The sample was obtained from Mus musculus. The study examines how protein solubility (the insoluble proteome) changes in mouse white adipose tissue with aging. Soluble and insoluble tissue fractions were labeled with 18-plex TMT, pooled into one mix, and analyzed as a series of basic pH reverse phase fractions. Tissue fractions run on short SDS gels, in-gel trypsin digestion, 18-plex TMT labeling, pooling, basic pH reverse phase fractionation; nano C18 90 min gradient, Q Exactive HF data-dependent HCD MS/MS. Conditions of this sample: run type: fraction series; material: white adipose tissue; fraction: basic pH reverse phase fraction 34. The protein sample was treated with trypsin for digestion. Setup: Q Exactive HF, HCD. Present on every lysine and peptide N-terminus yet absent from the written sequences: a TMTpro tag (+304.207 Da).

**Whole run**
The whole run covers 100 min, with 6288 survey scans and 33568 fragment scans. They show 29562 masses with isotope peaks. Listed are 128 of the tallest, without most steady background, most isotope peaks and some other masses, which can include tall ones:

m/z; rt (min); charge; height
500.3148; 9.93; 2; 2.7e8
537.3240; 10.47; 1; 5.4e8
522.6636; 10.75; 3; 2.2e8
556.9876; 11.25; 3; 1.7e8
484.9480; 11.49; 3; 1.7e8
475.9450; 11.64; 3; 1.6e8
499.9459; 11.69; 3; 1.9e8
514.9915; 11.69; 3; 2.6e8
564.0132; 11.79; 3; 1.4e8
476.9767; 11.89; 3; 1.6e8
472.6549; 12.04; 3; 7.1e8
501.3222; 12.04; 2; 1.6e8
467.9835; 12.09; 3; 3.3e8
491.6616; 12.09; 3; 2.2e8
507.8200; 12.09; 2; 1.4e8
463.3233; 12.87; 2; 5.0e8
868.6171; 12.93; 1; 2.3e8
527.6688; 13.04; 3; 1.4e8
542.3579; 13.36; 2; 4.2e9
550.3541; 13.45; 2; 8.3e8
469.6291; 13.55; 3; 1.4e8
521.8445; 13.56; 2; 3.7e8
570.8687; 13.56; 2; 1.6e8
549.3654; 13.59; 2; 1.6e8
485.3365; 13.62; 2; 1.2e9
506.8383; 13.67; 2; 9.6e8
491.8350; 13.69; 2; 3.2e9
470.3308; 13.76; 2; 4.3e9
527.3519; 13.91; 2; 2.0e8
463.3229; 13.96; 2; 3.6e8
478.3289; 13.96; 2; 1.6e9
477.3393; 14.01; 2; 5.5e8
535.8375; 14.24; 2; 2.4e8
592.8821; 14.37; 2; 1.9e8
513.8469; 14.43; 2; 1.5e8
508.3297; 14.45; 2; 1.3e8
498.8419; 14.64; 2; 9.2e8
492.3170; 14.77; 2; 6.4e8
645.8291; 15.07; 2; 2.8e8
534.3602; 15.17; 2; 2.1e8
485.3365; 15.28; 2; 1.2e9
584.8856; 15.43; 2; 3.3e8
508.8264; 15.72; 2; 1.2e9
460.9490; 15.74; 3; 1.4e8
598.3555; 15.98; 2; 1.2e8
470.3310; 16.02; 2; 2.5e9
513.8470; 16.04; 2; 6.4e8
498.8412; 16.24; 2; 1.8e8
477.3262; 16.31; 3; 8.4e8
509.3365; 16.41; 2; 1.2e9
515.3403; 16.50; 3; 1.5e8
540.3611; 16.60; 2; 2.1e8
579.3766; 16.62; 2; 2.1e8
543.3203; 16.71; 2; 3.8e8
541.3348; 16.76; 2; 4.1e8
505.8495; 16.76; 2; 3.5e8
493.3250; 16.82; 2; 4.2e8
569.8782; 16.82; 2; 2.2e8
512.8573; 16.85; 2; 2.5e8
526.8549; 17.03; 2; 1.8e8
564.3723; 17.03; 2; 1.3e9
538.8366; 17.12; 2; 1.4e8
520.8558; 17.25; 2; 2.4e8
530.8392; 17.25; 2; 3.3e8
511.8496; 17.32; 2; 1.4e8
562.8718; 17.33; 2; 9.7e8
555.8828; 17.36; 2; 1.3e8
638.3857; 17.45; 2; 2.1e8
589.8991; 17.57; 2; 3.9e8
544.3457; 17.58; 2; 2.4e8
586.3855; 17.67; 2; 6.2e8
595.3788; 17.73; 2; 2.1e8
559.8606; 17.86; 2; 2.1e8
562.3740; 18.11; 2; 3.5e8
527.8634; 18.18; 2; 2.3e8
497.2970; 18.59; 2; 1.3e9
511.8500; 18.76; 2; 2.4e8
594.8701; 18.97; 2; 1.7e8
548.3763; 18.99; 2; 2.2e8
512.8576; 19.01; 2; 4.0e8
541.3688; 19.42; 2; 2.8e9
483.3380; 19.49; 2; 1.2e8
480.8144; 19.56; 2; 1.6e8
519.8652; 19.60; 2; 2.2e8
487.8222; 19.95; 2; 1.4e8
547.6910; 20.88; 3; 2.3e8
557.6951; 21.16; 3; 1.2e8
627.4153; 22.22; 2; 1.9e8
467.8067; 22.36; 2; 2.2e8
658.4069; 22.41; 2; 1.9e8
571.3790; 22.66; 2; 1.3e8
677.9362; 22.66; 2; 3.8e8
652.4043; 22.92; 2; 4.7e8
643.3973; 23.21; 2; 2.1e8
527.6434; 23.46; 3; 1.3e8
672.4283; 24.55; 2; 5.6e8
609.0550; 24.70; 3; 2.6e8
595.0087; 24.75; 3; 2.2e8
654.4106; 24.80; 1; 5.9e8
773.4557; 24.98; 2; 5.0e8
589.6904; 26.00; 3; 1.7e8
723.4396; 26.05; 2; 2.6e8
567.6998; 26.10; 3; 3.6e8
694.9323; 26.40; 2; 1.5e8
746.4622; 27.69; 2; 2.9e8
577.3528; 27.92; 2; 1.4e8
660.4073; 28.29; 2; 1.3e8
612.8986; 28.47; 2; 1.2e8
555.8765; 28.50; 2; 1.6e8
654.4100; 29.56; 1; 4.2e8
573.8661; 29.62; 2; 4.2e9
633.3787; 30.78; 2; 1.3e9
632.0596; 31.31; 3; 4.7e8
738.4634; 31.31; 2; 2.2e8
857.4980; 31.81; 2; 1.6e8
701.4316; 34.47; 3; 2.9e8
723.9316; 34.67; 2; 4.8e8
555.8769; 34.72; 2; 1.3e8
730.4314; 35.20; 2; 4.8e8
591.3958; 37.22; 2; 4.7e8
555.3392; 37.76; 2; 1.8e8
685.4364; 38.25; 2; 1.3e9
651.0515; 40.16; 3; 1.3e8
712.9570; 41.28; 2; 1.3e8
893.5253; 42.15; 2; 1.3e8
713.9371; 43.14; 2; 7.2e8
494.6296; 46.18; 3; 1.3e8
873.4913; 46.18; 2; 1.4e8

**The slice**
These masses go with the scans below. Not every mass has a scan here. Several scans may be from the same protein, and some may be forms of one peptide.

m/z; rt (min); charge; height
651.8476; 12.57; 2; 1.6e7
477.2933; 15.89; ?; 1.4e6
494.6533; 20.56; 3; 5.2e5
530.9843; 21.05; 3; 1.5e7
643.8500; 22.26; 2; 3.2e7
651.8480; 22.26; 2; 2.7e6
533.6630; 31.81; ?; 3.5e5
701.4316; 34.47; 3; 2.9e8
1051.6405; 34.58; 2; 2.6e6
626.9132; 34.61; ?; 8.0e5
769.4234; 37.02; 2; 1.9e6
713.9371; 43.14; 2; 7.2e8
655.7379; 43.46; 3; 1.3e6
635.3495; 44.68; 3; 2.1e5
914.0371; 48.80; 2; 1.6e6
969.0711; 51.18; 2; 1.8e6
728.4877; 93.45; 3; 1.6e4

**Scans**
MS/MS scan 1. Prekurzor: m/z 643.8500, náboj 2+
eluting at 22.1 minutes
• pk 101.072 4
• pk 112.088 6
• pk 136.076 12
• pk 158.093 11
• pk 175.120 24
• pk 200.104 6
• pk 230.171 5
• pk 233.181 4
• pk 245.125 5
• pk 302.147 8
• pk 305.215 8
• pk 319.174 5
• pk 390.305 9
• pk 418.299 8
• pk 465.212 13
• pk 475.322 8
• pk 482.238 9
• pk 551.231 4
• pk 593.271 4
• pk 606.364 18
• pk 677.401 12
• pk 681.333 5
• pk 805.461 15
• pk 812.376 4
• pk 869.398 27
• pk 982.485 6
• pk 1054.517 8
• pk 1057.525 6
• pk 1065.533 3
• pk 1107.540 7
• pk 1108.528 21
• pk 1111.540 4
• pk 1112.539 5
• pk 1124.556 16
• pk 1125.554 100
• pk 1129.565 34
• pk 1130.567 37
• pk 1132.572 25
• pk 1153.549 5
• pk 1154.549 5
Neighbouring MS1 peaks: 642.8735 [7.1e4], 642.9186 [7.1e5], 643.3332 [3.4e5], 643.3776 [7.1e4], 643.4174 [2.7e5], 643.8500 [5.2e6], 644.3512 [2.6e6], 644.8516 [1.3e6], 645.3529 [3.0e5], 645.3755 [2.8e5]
Best match: IGMAQYGSR
Posterior probability: 0.99
Protein: Collagen alpha-5(VI) chain (Col6a5, A6H584)
Annotation: 175.120 [y1], 319.174 [y3], 482.238 [y4], 681.333 [y6], 812.376 [y7], 869.398 [y8], 418.299 [b1], 475.322 [b2], 606.364 [b3], 677.401 [b4], 805.461 [b5], 158.093 [y1-NH3], 245.125 [y2-NH3], 302.147 [y3-NH3], 465.212 [y4-NH3], 593.271 [y5-NH3], 390.305 [a1], 101.072 [immonium Q], 112.088 [immonium R-NH3], 136.076 [immonium Y], 305.215 [tag ion]

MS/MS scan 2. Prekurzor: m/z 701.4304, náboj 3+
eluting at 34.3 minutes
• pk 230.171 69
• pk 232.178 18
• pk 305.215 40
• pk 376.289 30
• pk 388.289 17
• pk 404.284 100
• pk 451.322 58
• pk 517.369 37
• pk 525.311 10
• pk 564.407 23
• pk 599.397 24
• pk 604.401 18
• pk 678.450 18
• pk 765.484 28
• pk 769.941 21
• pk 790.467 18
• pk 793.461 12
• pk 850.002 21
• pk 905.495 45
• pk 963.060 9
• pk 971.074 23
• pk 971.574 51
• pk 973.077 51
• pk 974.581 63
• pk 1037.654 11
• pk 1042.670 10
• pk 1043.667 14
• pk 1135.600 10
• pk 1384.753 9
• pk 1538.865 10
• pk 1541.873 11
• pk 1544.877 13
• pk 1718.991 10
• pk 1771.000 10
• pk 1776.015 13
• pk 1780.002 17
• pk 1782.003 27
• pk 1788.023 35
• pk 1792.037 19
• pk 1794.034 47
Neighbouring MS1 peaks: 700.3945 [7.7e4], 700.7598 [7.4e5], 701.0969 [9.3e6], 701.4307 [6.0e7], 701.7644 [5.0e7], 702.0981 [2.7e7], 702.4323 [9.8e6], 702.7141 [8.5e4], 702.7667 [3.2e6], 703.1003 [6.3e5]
Best match: VLSGEDKSNIK
Posterior probability: 0.99
Protein: Hemoglobin subunit alpha (Hba, P01942) (or a close relative)
Annotation: 451.322 [y1], 564.407 [y2], 678.450 [y3], 765.484 [y4], 599.397 [y5++], 793.461 [y9++], 850.002 [y10++], 404.284 [b1], 517.369 [b2], 604.401 [b3], 790.467 [b5], 905.495 [b6], 1538.865 [b9], 769.941 [b9++], 376.289 [a1], 305.215 [tag ion]

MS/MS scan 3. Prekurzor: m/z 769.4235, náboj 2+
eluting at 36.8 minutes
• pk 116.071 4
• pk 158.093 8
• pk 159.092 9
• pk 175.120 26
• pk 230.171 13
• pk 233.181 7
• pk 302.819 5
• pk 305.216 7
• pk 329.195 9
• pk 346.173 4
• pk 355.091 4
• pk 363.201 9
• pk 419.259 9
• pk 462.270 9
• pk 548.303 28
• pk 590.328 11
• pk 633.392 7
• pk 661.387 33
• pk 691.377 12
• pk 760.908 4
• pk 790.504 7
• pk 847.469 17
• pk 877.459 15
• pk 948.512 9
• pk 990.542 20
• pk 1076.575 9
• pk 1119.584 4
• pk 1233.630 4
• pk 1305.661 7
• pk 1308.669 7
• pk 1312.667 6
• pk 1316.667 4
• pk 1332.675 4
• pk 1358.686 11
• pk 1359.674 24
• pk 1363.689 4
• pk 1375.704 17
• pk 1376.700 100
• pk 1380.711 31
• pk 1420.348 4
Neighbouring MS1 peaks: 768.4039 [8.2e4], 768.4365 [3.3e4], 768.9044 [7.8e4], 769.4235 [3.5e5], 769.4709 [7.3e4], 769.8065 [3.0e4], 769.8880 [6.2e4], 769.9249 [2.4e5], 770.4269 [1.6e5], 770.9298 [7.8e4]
Best match: NEIWTQVSTR
Posterior probability: 0.99
Protein: Collagen alpha-5(VI) chain (Col6a5, A6H584)
Annotation: 175.120 [y1], 363.201 [y3], 462.270 [y4], 590.328 [y5], 691.377 [y6], 877.459 [y7], 990.542 [y8], 1119.584 [y9], 419.259 [b1], 548.303 [b2], 661.387 [b3], 847.469 [b4], 948.512 [b5], 1076.575 [b6], 158.093 [y1-NH3], 346.173 [y3-NH3], 633.392 [a3], 760.908 [prec-NH3++], 159.092 [immonium W], 305.216 [tag ion]

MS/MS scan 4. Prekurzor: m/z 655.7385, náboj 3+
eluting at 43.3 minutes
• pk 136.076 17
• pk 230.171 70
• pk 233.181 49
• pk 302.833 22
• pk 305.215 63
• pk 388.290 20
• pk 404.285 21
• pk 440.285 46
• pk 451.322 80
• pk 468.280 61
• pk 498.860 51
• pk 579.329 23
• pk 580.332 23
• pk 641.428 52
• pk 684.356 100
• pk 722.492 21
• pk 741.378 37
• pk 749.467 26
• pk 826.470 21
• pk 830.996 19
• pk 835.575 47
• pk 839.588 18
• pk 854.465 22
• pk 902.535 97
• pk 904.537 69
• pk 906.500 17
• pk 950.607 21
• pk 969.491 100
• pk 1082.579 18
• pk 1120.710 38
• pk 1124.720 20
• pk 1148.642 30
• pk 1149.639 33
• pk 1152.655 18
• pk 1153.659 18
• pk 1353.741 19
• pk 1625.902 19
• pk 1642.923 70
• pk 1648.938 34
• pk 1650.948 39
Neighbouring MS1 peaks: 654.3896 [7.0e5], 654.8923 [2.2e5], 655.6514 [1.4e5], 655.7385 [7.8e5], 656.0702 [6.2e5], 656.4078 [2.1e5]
Best match: YTDGIDLKK
Posterior probability: 0.99
Protein: Collagen alpha-5(VI) chain (Col6a5, A6H584)
Annotation: 451.322 [y1], 498.860 [y3++], 641.428 [y6++], 749.467 [y8++], 468.280 [b1], 684.356 [b3], 741.378 [b4], 854.465 [b5], 969.491 [b6], 1082.579 [b7], 440.285 [a1], 826.470 [a5], 136.076 [immonium Y], 305.215 [tag ion]

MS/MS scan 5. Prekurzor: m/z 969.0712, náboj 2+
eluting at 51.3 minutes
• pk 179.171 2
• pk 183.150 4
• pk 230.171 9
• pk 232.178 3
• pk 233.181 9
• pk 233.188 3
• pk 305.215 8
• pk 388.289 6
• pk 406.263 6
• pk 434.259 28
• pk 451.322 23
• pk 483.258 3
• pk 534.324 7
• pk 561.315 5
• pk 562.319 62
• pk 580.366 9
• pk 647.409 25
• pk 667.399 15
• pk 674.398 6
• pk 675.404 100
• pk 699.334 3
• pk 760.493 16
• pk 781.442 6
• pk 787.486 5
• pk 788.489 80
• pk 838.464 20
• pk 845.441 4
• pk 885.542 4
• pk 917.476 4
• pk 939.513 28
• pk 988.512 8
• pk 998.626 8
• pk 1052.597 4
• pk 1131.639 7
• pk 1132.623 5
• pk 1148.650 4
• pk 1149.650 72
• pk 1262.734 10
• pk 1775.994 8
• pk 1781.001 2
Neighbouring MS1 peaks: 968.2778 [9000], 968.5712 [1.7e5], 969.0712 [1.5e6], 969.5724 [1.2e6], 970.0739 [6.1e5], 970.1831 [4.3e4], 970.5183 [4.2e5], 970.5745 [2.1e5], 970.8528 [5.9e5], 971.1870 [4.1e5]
Best match: EQLLPITGNSEK
Posterior probability: 0.99
Protein: Collagen alpha-5(VI) chain (Col6a5, A6H584)
Annotation: 451.322 [y1], 580.366 [y2], 667.399 [y3], 781.442 [y4], 838.464 [y5], 939.513 [y6], 1052.597 [y7], 1149.650 [y8], 1262.734 [y9], 434.259 [b1], 562.319 [b2], 675.404 [b3], 788.489 [b4], 885.542 [b5], 998.626 [b6], 1131.639 [y8-H2O], 1132.623 [y8-NH3], 406.263 [a1], 534.324 [a2], 647.409 [a3], 760.493 [a4], 483.258 [internal PITGN], 305.215 [tag ion]

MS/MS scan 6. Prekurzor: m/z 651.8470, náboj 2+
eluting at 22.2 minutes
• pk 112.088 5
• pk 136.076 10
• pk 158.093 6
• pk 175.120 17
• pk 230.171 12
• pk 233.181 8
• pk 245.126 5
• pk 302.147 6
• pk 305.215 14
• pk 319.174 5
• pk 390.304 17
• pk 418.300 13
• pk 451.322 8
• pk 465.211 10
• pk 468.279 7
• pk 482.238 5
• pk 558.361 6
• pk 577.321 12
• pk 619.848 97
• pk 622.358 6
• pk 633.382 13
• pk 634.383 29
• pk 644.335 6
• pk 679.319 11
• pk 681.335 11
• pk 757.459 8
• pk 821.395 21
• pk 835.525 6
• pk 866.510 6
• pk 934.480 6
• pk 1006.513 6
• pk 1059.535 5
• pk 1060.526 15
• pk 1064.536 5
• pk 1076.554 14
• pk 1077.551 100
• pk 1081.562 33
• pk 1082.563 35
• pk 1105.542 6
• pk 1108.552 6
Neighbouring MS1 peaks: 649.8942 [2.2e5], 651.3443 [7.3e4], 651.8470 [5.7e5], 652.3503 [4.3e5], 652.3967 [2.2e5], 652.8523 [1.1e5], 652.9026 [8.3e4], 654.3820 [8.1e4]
Against scan 1, this peptide measures about 15.99 Da heavier. Recurring here: that scan's b1, y1, y3, y4 and y6. Shifted by that mass: scan 1's b3 to 622.358.
Best match: IGM(+15.99)AQYGSR
Posterior probability: 0.99
Protein: Collagen alpha-5(VI) chain (Col6a5, A6H584)
Annotation: 175.120 [y1], 319.174 [y3], 482.238 [y4], 681.335 [y6], 418.300 [b1], 622.358 [b3], 158.093 [y1-NH3], 245.126 [y2-NH3], 302.147 [y3-NH3], 465.211 [y4-NH3], 821.395 [y8-CH4SO], 558.361 [b3-CH4SO], 757.459 [b5-CH4SO], 390.304 [a1], 619.848 [prec-CH4SO++], 112.088 [immonium R-NH3], 136.076 [immonium Y], 305.215 [tag ion]

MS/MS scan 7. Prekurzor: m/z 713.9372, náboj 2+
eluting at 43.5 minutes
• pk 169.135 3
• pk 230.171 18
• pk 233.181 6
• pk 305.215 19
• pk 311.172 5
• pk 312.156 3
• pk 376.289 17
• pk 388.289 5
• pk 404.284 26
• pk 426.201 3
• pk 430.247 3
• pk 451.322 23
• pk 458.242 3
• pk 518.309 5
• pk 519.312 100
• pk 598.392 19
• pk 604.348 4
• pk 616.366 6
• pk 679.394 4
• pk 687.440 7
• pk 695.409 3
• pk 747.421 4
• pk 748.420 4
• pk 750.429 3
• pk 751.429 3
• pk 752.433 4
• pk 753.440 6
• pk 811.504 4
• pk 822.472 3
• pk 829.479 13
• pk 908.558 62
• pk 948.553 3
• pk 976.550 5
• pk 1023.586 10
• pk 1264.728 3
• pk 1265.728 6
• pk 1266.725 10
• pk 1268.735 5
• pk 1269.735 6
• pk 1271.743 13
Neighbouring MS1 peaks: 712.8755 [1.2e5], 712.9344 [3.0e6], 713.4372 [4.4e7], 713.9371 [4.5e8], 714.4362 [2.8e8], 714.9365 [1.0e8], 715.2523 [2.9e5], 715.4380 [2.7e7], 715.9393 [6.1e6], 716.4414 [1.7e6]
Best match: VDPVNFK
Posterior probability: 0.98
Protein: Hemoglobin subunit alpha (Hba, P01942) (or a close relative)
Annotation: 451.322 [y1], 598.392 [y2], 811.504 [y4], 908.558 [y5], 1023.586 [y6], 404.284 [b1], 519.312 [b2], 616.366 [b3], 829.479 [b5], 976.550 [b6], 695.409 [y3-NH3], 376.289 [a1], 948.553 [a6], 311.172 [internal PVN], 312.156 [internal DPV], 426.201 [internal DPVN], 458.242 [internal PVNF], 305.215 [tag ion]

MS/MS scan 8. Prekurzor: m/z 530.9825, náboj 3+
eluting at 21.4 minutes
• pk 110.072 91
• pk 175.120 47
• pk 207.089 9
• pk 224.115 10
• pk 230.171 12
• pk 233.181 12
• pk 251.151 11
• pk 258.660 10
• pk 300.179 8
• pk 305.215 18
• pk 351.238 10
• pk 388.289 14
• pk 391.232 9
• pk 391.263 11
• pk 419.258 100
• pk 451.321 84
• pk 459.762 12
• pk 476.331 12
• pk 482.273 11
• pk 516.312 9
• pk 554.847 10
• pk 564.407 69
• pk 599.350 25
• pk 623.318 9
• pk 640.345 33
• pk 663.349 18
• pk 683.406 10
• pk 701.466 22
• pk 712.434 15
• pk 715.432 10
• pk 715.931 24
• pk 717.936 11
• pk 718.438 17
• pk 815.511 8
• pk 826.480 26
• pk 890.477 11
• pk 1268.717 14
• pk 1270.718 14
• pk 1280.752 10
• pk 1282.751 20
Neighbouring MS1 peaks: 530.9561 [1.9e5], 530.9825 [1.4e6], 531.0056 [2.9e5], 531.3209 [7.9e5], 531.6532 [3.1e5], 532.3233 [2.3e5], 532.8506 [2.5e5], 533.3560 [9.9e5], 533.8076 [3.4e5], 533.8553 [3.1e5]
Best match: NPM(+15.99)LNHLK
Posterior probability: 0.99
Protein: Collagen alpha-5(VI) chain (Col6a5, A6H584) (or a close relative)
Annotation: 451.321 [y1], 564.407 [y2], 701.466 [y3], 351.238 [y3++], 815.511 [y4], 419.258 [b1], 516.312 [b2], 663.349 [b3], 890.477 [b5], 599.350 [b3-CH4SO], 712.434 [b4-CH4SO], 826.480 [b5-CH4SO], 391.263 [a1], 251.151 [internal HL], 110.072 [immonium H], 305.215 [tag ion]

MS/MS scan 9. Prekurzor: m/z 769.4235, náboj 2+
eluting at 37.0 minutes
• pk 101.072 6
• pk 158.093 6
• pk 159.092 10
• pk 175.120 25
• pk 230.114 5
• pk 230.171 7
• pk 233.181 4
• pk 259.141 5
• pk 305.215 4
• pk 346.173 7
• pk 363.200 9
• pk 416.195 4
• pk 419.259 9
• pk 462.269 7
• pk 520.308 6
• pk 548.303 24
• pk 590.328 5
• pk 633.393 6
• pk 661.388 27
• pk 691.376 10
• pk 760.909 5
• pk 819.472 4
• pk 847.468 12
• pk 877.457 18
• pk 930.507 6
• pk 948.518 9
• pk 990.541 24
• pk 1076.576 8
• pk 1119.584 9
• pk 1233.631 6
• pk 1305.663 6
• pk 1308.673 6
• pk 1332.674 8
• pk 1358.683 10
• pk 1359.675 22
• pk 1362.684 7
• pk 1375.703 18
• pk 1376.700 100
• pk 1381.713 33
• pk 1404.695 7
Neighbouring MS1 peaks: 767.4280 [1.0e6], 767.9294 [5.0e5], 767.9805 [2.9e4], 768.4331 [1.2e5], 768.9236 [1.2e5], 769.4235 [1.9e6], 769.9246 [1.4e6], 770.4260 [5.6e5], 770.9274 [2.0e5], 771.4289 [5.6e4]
The same precursor as scan 3 and at about the same time. The peaks in common include scan 3's y1, y3, y4, y5, y6, y7, y8 and y9.
Best match: NEIWTQVSTR
Posterior probability: 0.99
Protein: Collagen alpha-5(VI) chain (Col6a5, A6H584)
Annotation: 175.120 [y1], 363.200 [y3], 462.269 [y4], 590.328 [y5], 691.376 [y6], 877.457 [y7], 990.541 [y8], 1119.584 [y9], 419.259 [b1], 548.303 [b2], 661.388 [b3], 847.468 [b4], 948.518 [b5], 1076.576 [b6], 158.093 [y1-NH3], 259.141 [y2-NH3], 346.173 [y3-NH3], 930.507 [b5-H2O], 520.308 [a2], 633.393 [a3], 819.472 [a4], 760.909 [prec-NH3++], 230.114 [internal TQ], 416.195 [internal WTQ], 101.072 [immonium Q], 159.092 [immonium W], 305.215 [tag ion]

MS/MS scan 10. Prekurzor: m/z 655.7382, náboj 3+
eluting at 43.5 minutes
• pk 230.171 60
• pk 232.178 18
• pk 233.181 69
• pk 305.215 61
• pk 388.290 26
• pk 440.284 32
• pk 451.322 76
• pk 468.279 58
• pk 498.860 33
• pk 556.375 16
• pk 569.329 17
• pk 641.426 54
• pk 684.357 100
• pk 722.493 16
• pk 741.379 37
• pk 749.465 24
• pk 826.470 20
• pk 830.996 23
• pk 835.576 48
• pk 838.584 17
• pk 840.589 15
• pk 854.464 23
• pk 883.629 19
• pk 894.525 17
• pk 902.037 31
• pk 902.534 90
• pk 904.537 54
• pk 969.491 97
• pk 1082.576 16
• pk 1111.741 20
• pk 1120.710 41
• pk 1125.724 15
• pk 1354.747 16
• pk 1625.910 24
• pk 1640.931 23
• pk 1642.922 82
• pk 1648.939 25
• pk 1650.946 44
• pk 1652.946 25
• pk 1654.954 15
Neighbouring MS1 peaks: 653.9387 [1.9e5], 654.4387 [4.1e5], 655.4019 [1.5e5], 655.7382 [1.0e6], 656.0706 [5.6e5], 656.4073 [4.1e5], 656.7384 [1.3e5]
The same precursor as scan 4 and at about the same time. Recurring here: scan 4's b4, b5, b6, b7, y1, y3++, y6++ and y8++.
Best match: YTDGIDLKK
Posterior probability: 0.99
Protein: Collagen alpha-5(VI) chain (Col6a5, A6H584)
Annotation: 451.322 [y1], 883.629 [y2], 498.860 [y3++], 1111.741 [y4], 556.375 [y4++], 641.426 [y6++], 749.465 [y8++], 468.279 [b1], 569.329 [b2], 684.357 [b3], 741.379 [b4], 854.464 [b5], 969.491 [b6], 1082.576 [b7], 440.284 [a1], 826.470 [a5], 305.215 [tag ion]

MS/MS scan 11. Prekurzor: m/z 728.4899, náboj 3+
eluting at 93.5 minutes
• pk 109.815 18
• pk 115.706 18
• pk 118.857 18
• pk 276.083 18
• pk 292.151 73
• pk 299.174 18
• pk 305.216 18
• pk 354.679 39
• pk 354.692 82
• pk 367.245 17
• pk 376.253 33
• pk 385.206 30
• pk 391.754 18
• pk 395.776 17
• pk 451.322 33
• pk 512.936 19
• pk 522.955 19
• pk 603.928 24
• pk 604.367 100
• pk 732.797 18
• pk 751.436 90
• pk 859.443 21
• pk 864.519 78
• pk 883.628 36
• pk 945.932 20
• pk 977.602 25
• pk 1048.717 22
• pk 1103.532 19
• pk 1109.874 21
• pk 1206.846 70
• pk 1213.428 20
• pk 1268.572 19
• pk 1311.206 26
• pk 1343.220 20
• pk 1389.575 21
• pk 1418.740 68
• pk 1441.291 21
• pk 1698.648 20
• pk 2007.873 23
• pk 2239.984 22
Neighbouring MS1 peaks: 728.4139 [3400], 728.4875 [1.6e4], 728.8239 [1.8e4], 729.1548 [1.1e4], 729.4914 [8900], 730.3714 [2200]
Best match: ALDFILPLIKK
Posterior probability: 0.99
Protein: Collagen alpha-5(VI) chain (Col6a5, A6H584)
Annotation: 451.322 [y1], 883.628 [y2], 1206.846 [y5], 603.928 [y5++], 376.253 [b1], 604.367 [b3], 751.436 [b4], 864.519 [b5], 977.602 [b6], 305.216 [tag ion]

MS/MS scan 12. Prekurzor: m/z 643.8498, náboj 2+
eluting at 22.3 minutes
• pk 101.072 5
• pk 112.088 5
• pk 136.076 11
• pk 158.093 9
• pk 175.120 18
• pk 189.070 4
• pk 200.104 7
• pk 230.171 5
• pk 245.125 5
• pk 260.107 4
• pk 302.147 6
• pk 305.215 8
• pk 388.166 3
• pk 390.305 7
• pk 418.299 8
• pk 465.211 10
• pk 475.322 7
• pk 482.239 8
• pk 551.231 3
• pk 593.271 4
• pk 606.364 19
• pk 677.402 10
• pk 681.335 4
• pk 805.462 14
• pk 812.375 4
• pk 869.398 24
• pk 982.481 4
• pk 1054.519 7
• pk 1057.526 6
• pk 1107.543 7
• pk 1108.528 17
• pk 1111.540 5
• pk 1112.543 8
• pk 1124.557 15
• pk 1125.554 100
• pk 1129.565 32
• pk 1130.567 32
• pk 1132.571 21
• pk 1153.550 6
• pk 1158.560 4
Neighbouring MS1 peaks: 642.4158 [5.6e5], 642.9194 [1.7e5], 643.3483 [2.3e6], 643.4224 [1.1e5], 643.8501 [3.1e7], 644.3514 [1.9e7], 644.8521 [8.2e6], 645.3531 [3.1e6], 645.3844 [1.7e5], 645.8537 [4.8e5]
The same precursor as scan 1 and at about the same time. The peaks in common include that scan's b3, b4, b5, y1, y4, y6, y7 and y8.
Best match: IGMAQYGSR
Posterior probability: 0.99
Protein: Collagen alpha-5(VI) chain (Col6a5, A6H584)
Annotation: 175.120 [y1], 482.239 [y4], 681.335 [y6], 812.375 [y7], 869.398 [y8], 418.299 [b1], 475.322 [b2], 606.364 [b3], 677.402 [b4], 805.462 [b5], 158.093 [y1-NH3], 245.125 [y2-NH3], 302.147 [y3-NH3], 465.211 [y4-NH3], 593.271 [y5-NH3], 390.305 [a1], 260.107 [internal GMA], 388.166 [internal GMAQ], 101.072 [immonium Q], 112.088 [immonium R-NH3], 136.076 [immonium Y], 305.215 [tag ion]

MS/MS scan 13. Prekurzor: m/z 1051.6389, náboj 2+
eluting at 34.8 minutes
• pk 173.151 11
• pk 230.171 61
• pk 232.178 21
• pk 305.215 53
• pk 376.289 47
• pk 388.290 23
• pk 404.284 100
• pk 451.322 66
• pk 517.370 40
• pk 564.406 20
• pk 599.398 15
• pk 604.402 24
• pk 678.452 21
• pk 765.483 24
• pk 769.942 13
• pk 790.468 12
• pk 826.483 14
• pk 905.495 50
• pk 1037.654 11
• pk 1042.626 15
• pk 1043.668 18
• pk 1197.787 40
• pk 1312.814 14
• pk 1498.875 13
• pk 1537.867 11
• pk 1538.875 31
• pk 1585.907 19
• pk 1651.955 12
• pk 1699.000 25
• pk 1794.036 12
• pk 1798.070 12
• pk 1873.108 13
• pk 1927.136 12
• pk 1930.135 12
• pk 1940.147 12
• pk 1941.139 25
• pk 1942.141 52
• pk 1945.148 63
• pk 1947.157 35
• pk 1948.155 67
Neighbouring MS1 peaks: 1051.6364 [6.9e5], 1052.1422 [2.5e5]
Same neutral mass as scan 2, in a different charge state and at about the same time. The peaks in common include that scan's b6, b9, b9++, y1, y2, y3, y4 and y5++.
Best match: VLSGEDKSNIK
Posterior probability: 0.99
Protein: Hemoglobin subunit alpha (Hba, P01942) (or a close relative)
Annotation: 451.322 [y1], 564.406 [y2], 678.452 [y3], 765.483 [y4], 1197.787 [y5], 599.398 [y5++], 1312.814 [y6], 1498.875 [y8], 1585.907 [y9], 1699.000 [y10], 404.284 [b1], 517.370 [b2], 604.402 [b3], 790.468 [b5], 905.495 [b6], 1538.875 [b9], 769.942 [b9++], 1651.955 [b10], 826.483 [b10++], 376.289 [a1], 1042.626 [prec-H2O++], 305.215 [tag ion]

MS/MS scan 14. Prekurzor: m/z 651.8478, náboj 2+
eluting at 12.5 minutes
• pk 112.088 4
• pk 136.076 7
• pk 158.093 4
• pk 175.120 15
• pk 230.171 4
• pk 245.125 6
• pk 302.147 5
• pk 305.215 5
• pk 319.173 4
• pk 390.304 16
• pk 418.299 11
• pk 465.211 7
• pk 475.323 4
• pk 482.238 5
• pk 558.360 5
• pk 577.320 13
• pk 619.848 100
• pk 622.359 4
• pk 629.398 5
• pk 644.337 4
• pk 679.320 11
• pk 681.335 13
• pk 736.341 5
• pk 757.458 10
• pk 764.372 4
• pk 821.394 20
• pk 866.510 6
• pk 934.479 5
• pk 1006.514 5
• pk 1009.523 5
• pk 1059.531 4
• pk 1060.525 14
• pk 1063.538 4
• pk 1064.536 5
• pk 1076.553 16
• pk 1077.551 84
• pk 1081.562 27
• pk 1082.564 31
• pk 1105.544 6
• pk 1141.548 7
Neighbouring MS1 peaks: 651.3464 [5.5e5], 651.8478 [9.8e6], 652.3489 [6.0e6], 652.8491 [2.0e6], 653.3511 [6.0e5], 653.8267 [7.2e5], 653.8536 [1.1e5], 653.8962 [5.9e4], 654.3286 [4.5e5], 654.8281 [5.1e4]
Same precursor as scan 6, but 10 min earlier. Shared peaks include that scan's b1, b3, y1, y3, y4 and y6.
Best match: IGM(+15.99)AQYGSR
Posterior probability: 0.99
Protein: Collagen alpha-5(VI) chain (Col6a5, A6H584)
Annotation: 175.120 [y1], 319.173 [y3], 482.238 [y4], 681.335 [y6], 418.299 [b1], 475.323 [b2], 622.359 [b3], 158.093 [y1-NH3], 245.125 [y2-NH3], 302.147 [y3-NH3], 465.211 [y4-NH3], 764.372 [y7-CH4SO], 821.394 [y8-CH4SO], 558.360 [b3-CH4SO], 629.398 [b4-CH4SO], 757.458 [b5-CH4SO], 390.304 [a1], 619.848 [prec-CH4SO++], 112.088 [immonium R-NH3], 136.076 [immonium Y], 305.215 [tag ion]

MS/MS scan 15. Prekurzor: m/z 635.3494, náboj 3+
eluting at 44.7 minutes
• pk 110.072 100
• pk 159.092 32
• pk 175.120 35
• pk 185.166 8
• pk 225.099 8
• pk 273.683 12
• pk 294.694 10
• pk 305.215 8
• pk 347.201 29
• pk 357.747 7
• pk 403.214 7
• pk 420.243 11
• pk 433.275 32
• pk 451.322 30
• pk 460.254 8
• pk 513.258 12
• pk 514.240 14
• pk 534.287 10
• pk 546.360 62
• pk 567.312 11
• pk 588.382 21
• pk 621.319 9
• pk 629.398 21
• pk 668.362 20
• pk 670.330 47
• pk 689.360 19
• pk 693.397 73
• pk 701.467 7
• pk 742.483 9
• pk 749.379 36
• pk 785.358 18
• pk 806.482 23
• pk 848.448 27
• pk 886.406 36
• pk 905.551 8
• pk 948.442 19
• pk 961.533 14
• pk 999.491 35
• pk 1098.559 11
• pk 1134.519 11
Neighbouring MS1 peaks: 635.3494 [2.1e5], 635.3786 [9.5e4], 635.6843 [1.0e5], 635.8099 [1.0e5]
Best match: QLM(+15.99)IVITDGVSHDR
Posterior probability: 0.99
Protein: Collagen alpha-5(VI) chain (Col6a5, A6H584)
Annotation: 175.120 [y1], 514.240 [y4], 670.330 [y6], 785.358 [y7], 886.406 [y8], 999.491 [y9], 1098.559 [y10], 433.275 [b1], 546.360 [b2], 693.397 [b3], 806.482 [b4], 905.551 [b5], 629.398 [b3-CH4SO], 742.483 [b4-CH4SO], 225.099 [internal SH], 110.072 [immonium H], 305.215 [tag ion]
Probably mixed in: NDSQVLIELHK [z=3] - 451.322 [y1], 534.287 [b2], 588.382 [y2], 621.319 [b3], 701.467 [y3], 749.379 [b4], 848.448 [b5], 961.533 [b6]

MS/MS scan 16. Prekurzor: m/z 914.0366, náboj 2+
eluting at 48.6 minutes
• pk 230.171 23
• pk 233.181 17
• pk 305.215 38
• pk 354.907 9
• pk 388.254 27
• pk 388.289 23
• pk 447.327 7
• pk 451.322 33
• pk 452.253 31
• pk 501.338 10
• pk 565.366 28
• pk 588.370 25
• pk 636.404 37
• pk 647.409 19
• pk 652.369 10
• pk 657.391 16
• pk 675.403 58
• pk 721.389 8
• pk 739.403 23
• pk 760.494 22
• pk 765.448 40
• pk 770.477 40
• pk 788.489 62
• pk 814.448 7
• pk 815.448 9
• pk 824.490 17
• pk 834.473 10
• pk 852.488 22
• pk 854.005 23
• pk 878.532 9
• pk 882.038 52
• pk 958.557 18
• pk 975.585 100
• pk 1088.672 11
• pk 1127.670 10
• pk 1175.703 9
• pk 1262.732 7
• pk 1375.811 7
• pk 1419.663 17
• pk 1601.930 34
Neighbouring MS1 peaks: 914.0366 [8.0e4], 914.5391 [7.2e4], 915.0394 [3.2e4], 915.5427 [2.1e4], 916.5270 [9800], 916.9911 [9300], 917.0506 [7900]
Best match: M(+15.99)ISSLPIEANK
Posterior probability: 0.99
Protein: Collagen alpha-5(VI) chain (Col6a5, A6H584) (or a close relative)
Annotation: 451.322 [y1], 565.366 [y2], 636.404 [y3], 765.448 [y4], 878.532 [y5], 975.585 [y6], 1088.672 [y7], 1175.703 [y8], 1262.732 [y9], 1375.811 [y10], 452.253 [b1], 652.369 [b3], 739.403 [b4], 852.488 [b5], 958.557 [y6-NH3], 501.338 [b2-CH4SO], 588.370 [b3-CH4SO], 675.403 [b4-CH4SO], 721.389 [b4-H2O], 788.489 [b5-CH4SO], 834.473 [b5-H2O], 1127.670 [b8-CH4SO], 824.490 [a5], 882.038 [prec-CH4SO++], 305.215 [tag ion]

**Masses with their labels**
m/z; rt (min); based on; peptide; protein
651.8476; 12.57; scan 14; IGM(+15.99)AQYGSR; Col6a5
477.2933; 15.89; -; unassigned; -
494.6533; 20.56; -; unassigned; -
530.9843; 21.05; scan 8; NPM(+15.99)LNHLK; Col6a5 (or a close relative)
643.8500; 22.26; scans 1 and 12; IGMAQYGSR; Col6a5
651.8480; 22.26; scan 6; IGM(+15.99)AQYGSR; Col6a5
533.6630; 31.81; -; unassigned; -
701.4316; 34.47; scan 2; VLSGEDKSNIK; Hba (or a close relative)
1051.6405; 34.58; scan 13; VLSGEDKSNIK; Hba (or a close relative)
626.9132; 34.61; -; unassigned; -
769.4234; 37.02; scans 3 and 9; NEIWTQVSTR; Col6a5
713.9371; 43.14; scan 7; VDPVNFK; Hba (or a close relative)
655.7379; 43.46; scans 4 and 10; YTDGIDLKK; Col6a5
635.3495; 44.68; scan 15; QLM(+15.99)IVITDGVSHDR; Col6a5
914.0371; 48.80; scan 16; M(+15.99)ISSLPIEANK; Col6a5 (or a close relative)
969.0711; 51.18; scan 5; EQLLPITGNSEK; Col6a5
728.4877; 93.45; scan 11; ALDFILPLIKK; Col6a5

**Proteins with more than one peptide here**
- Scans 1, 3, 4, 5, 6, 8, 9, 10, 11, 12, 14, 15 and 16: 8 peptides of Collagen alpha-5(VI) chain (Col6a5, A6H584). These scans cover residues 56-66, 91-98, 447-456, 531-539, 556-566, 950-963, 1076-1084 and 1180-1191 of its 2640 residues. 2 of the peptides could also come from a close relative.
- Scans 2, 7 and 13: 2 peptides of Hemoglobin subunit alpha (Hba, P01942). These scans cover residues 2-12 and 94-100 of its 142 residues. 1 of the peptides could also come from a close relative.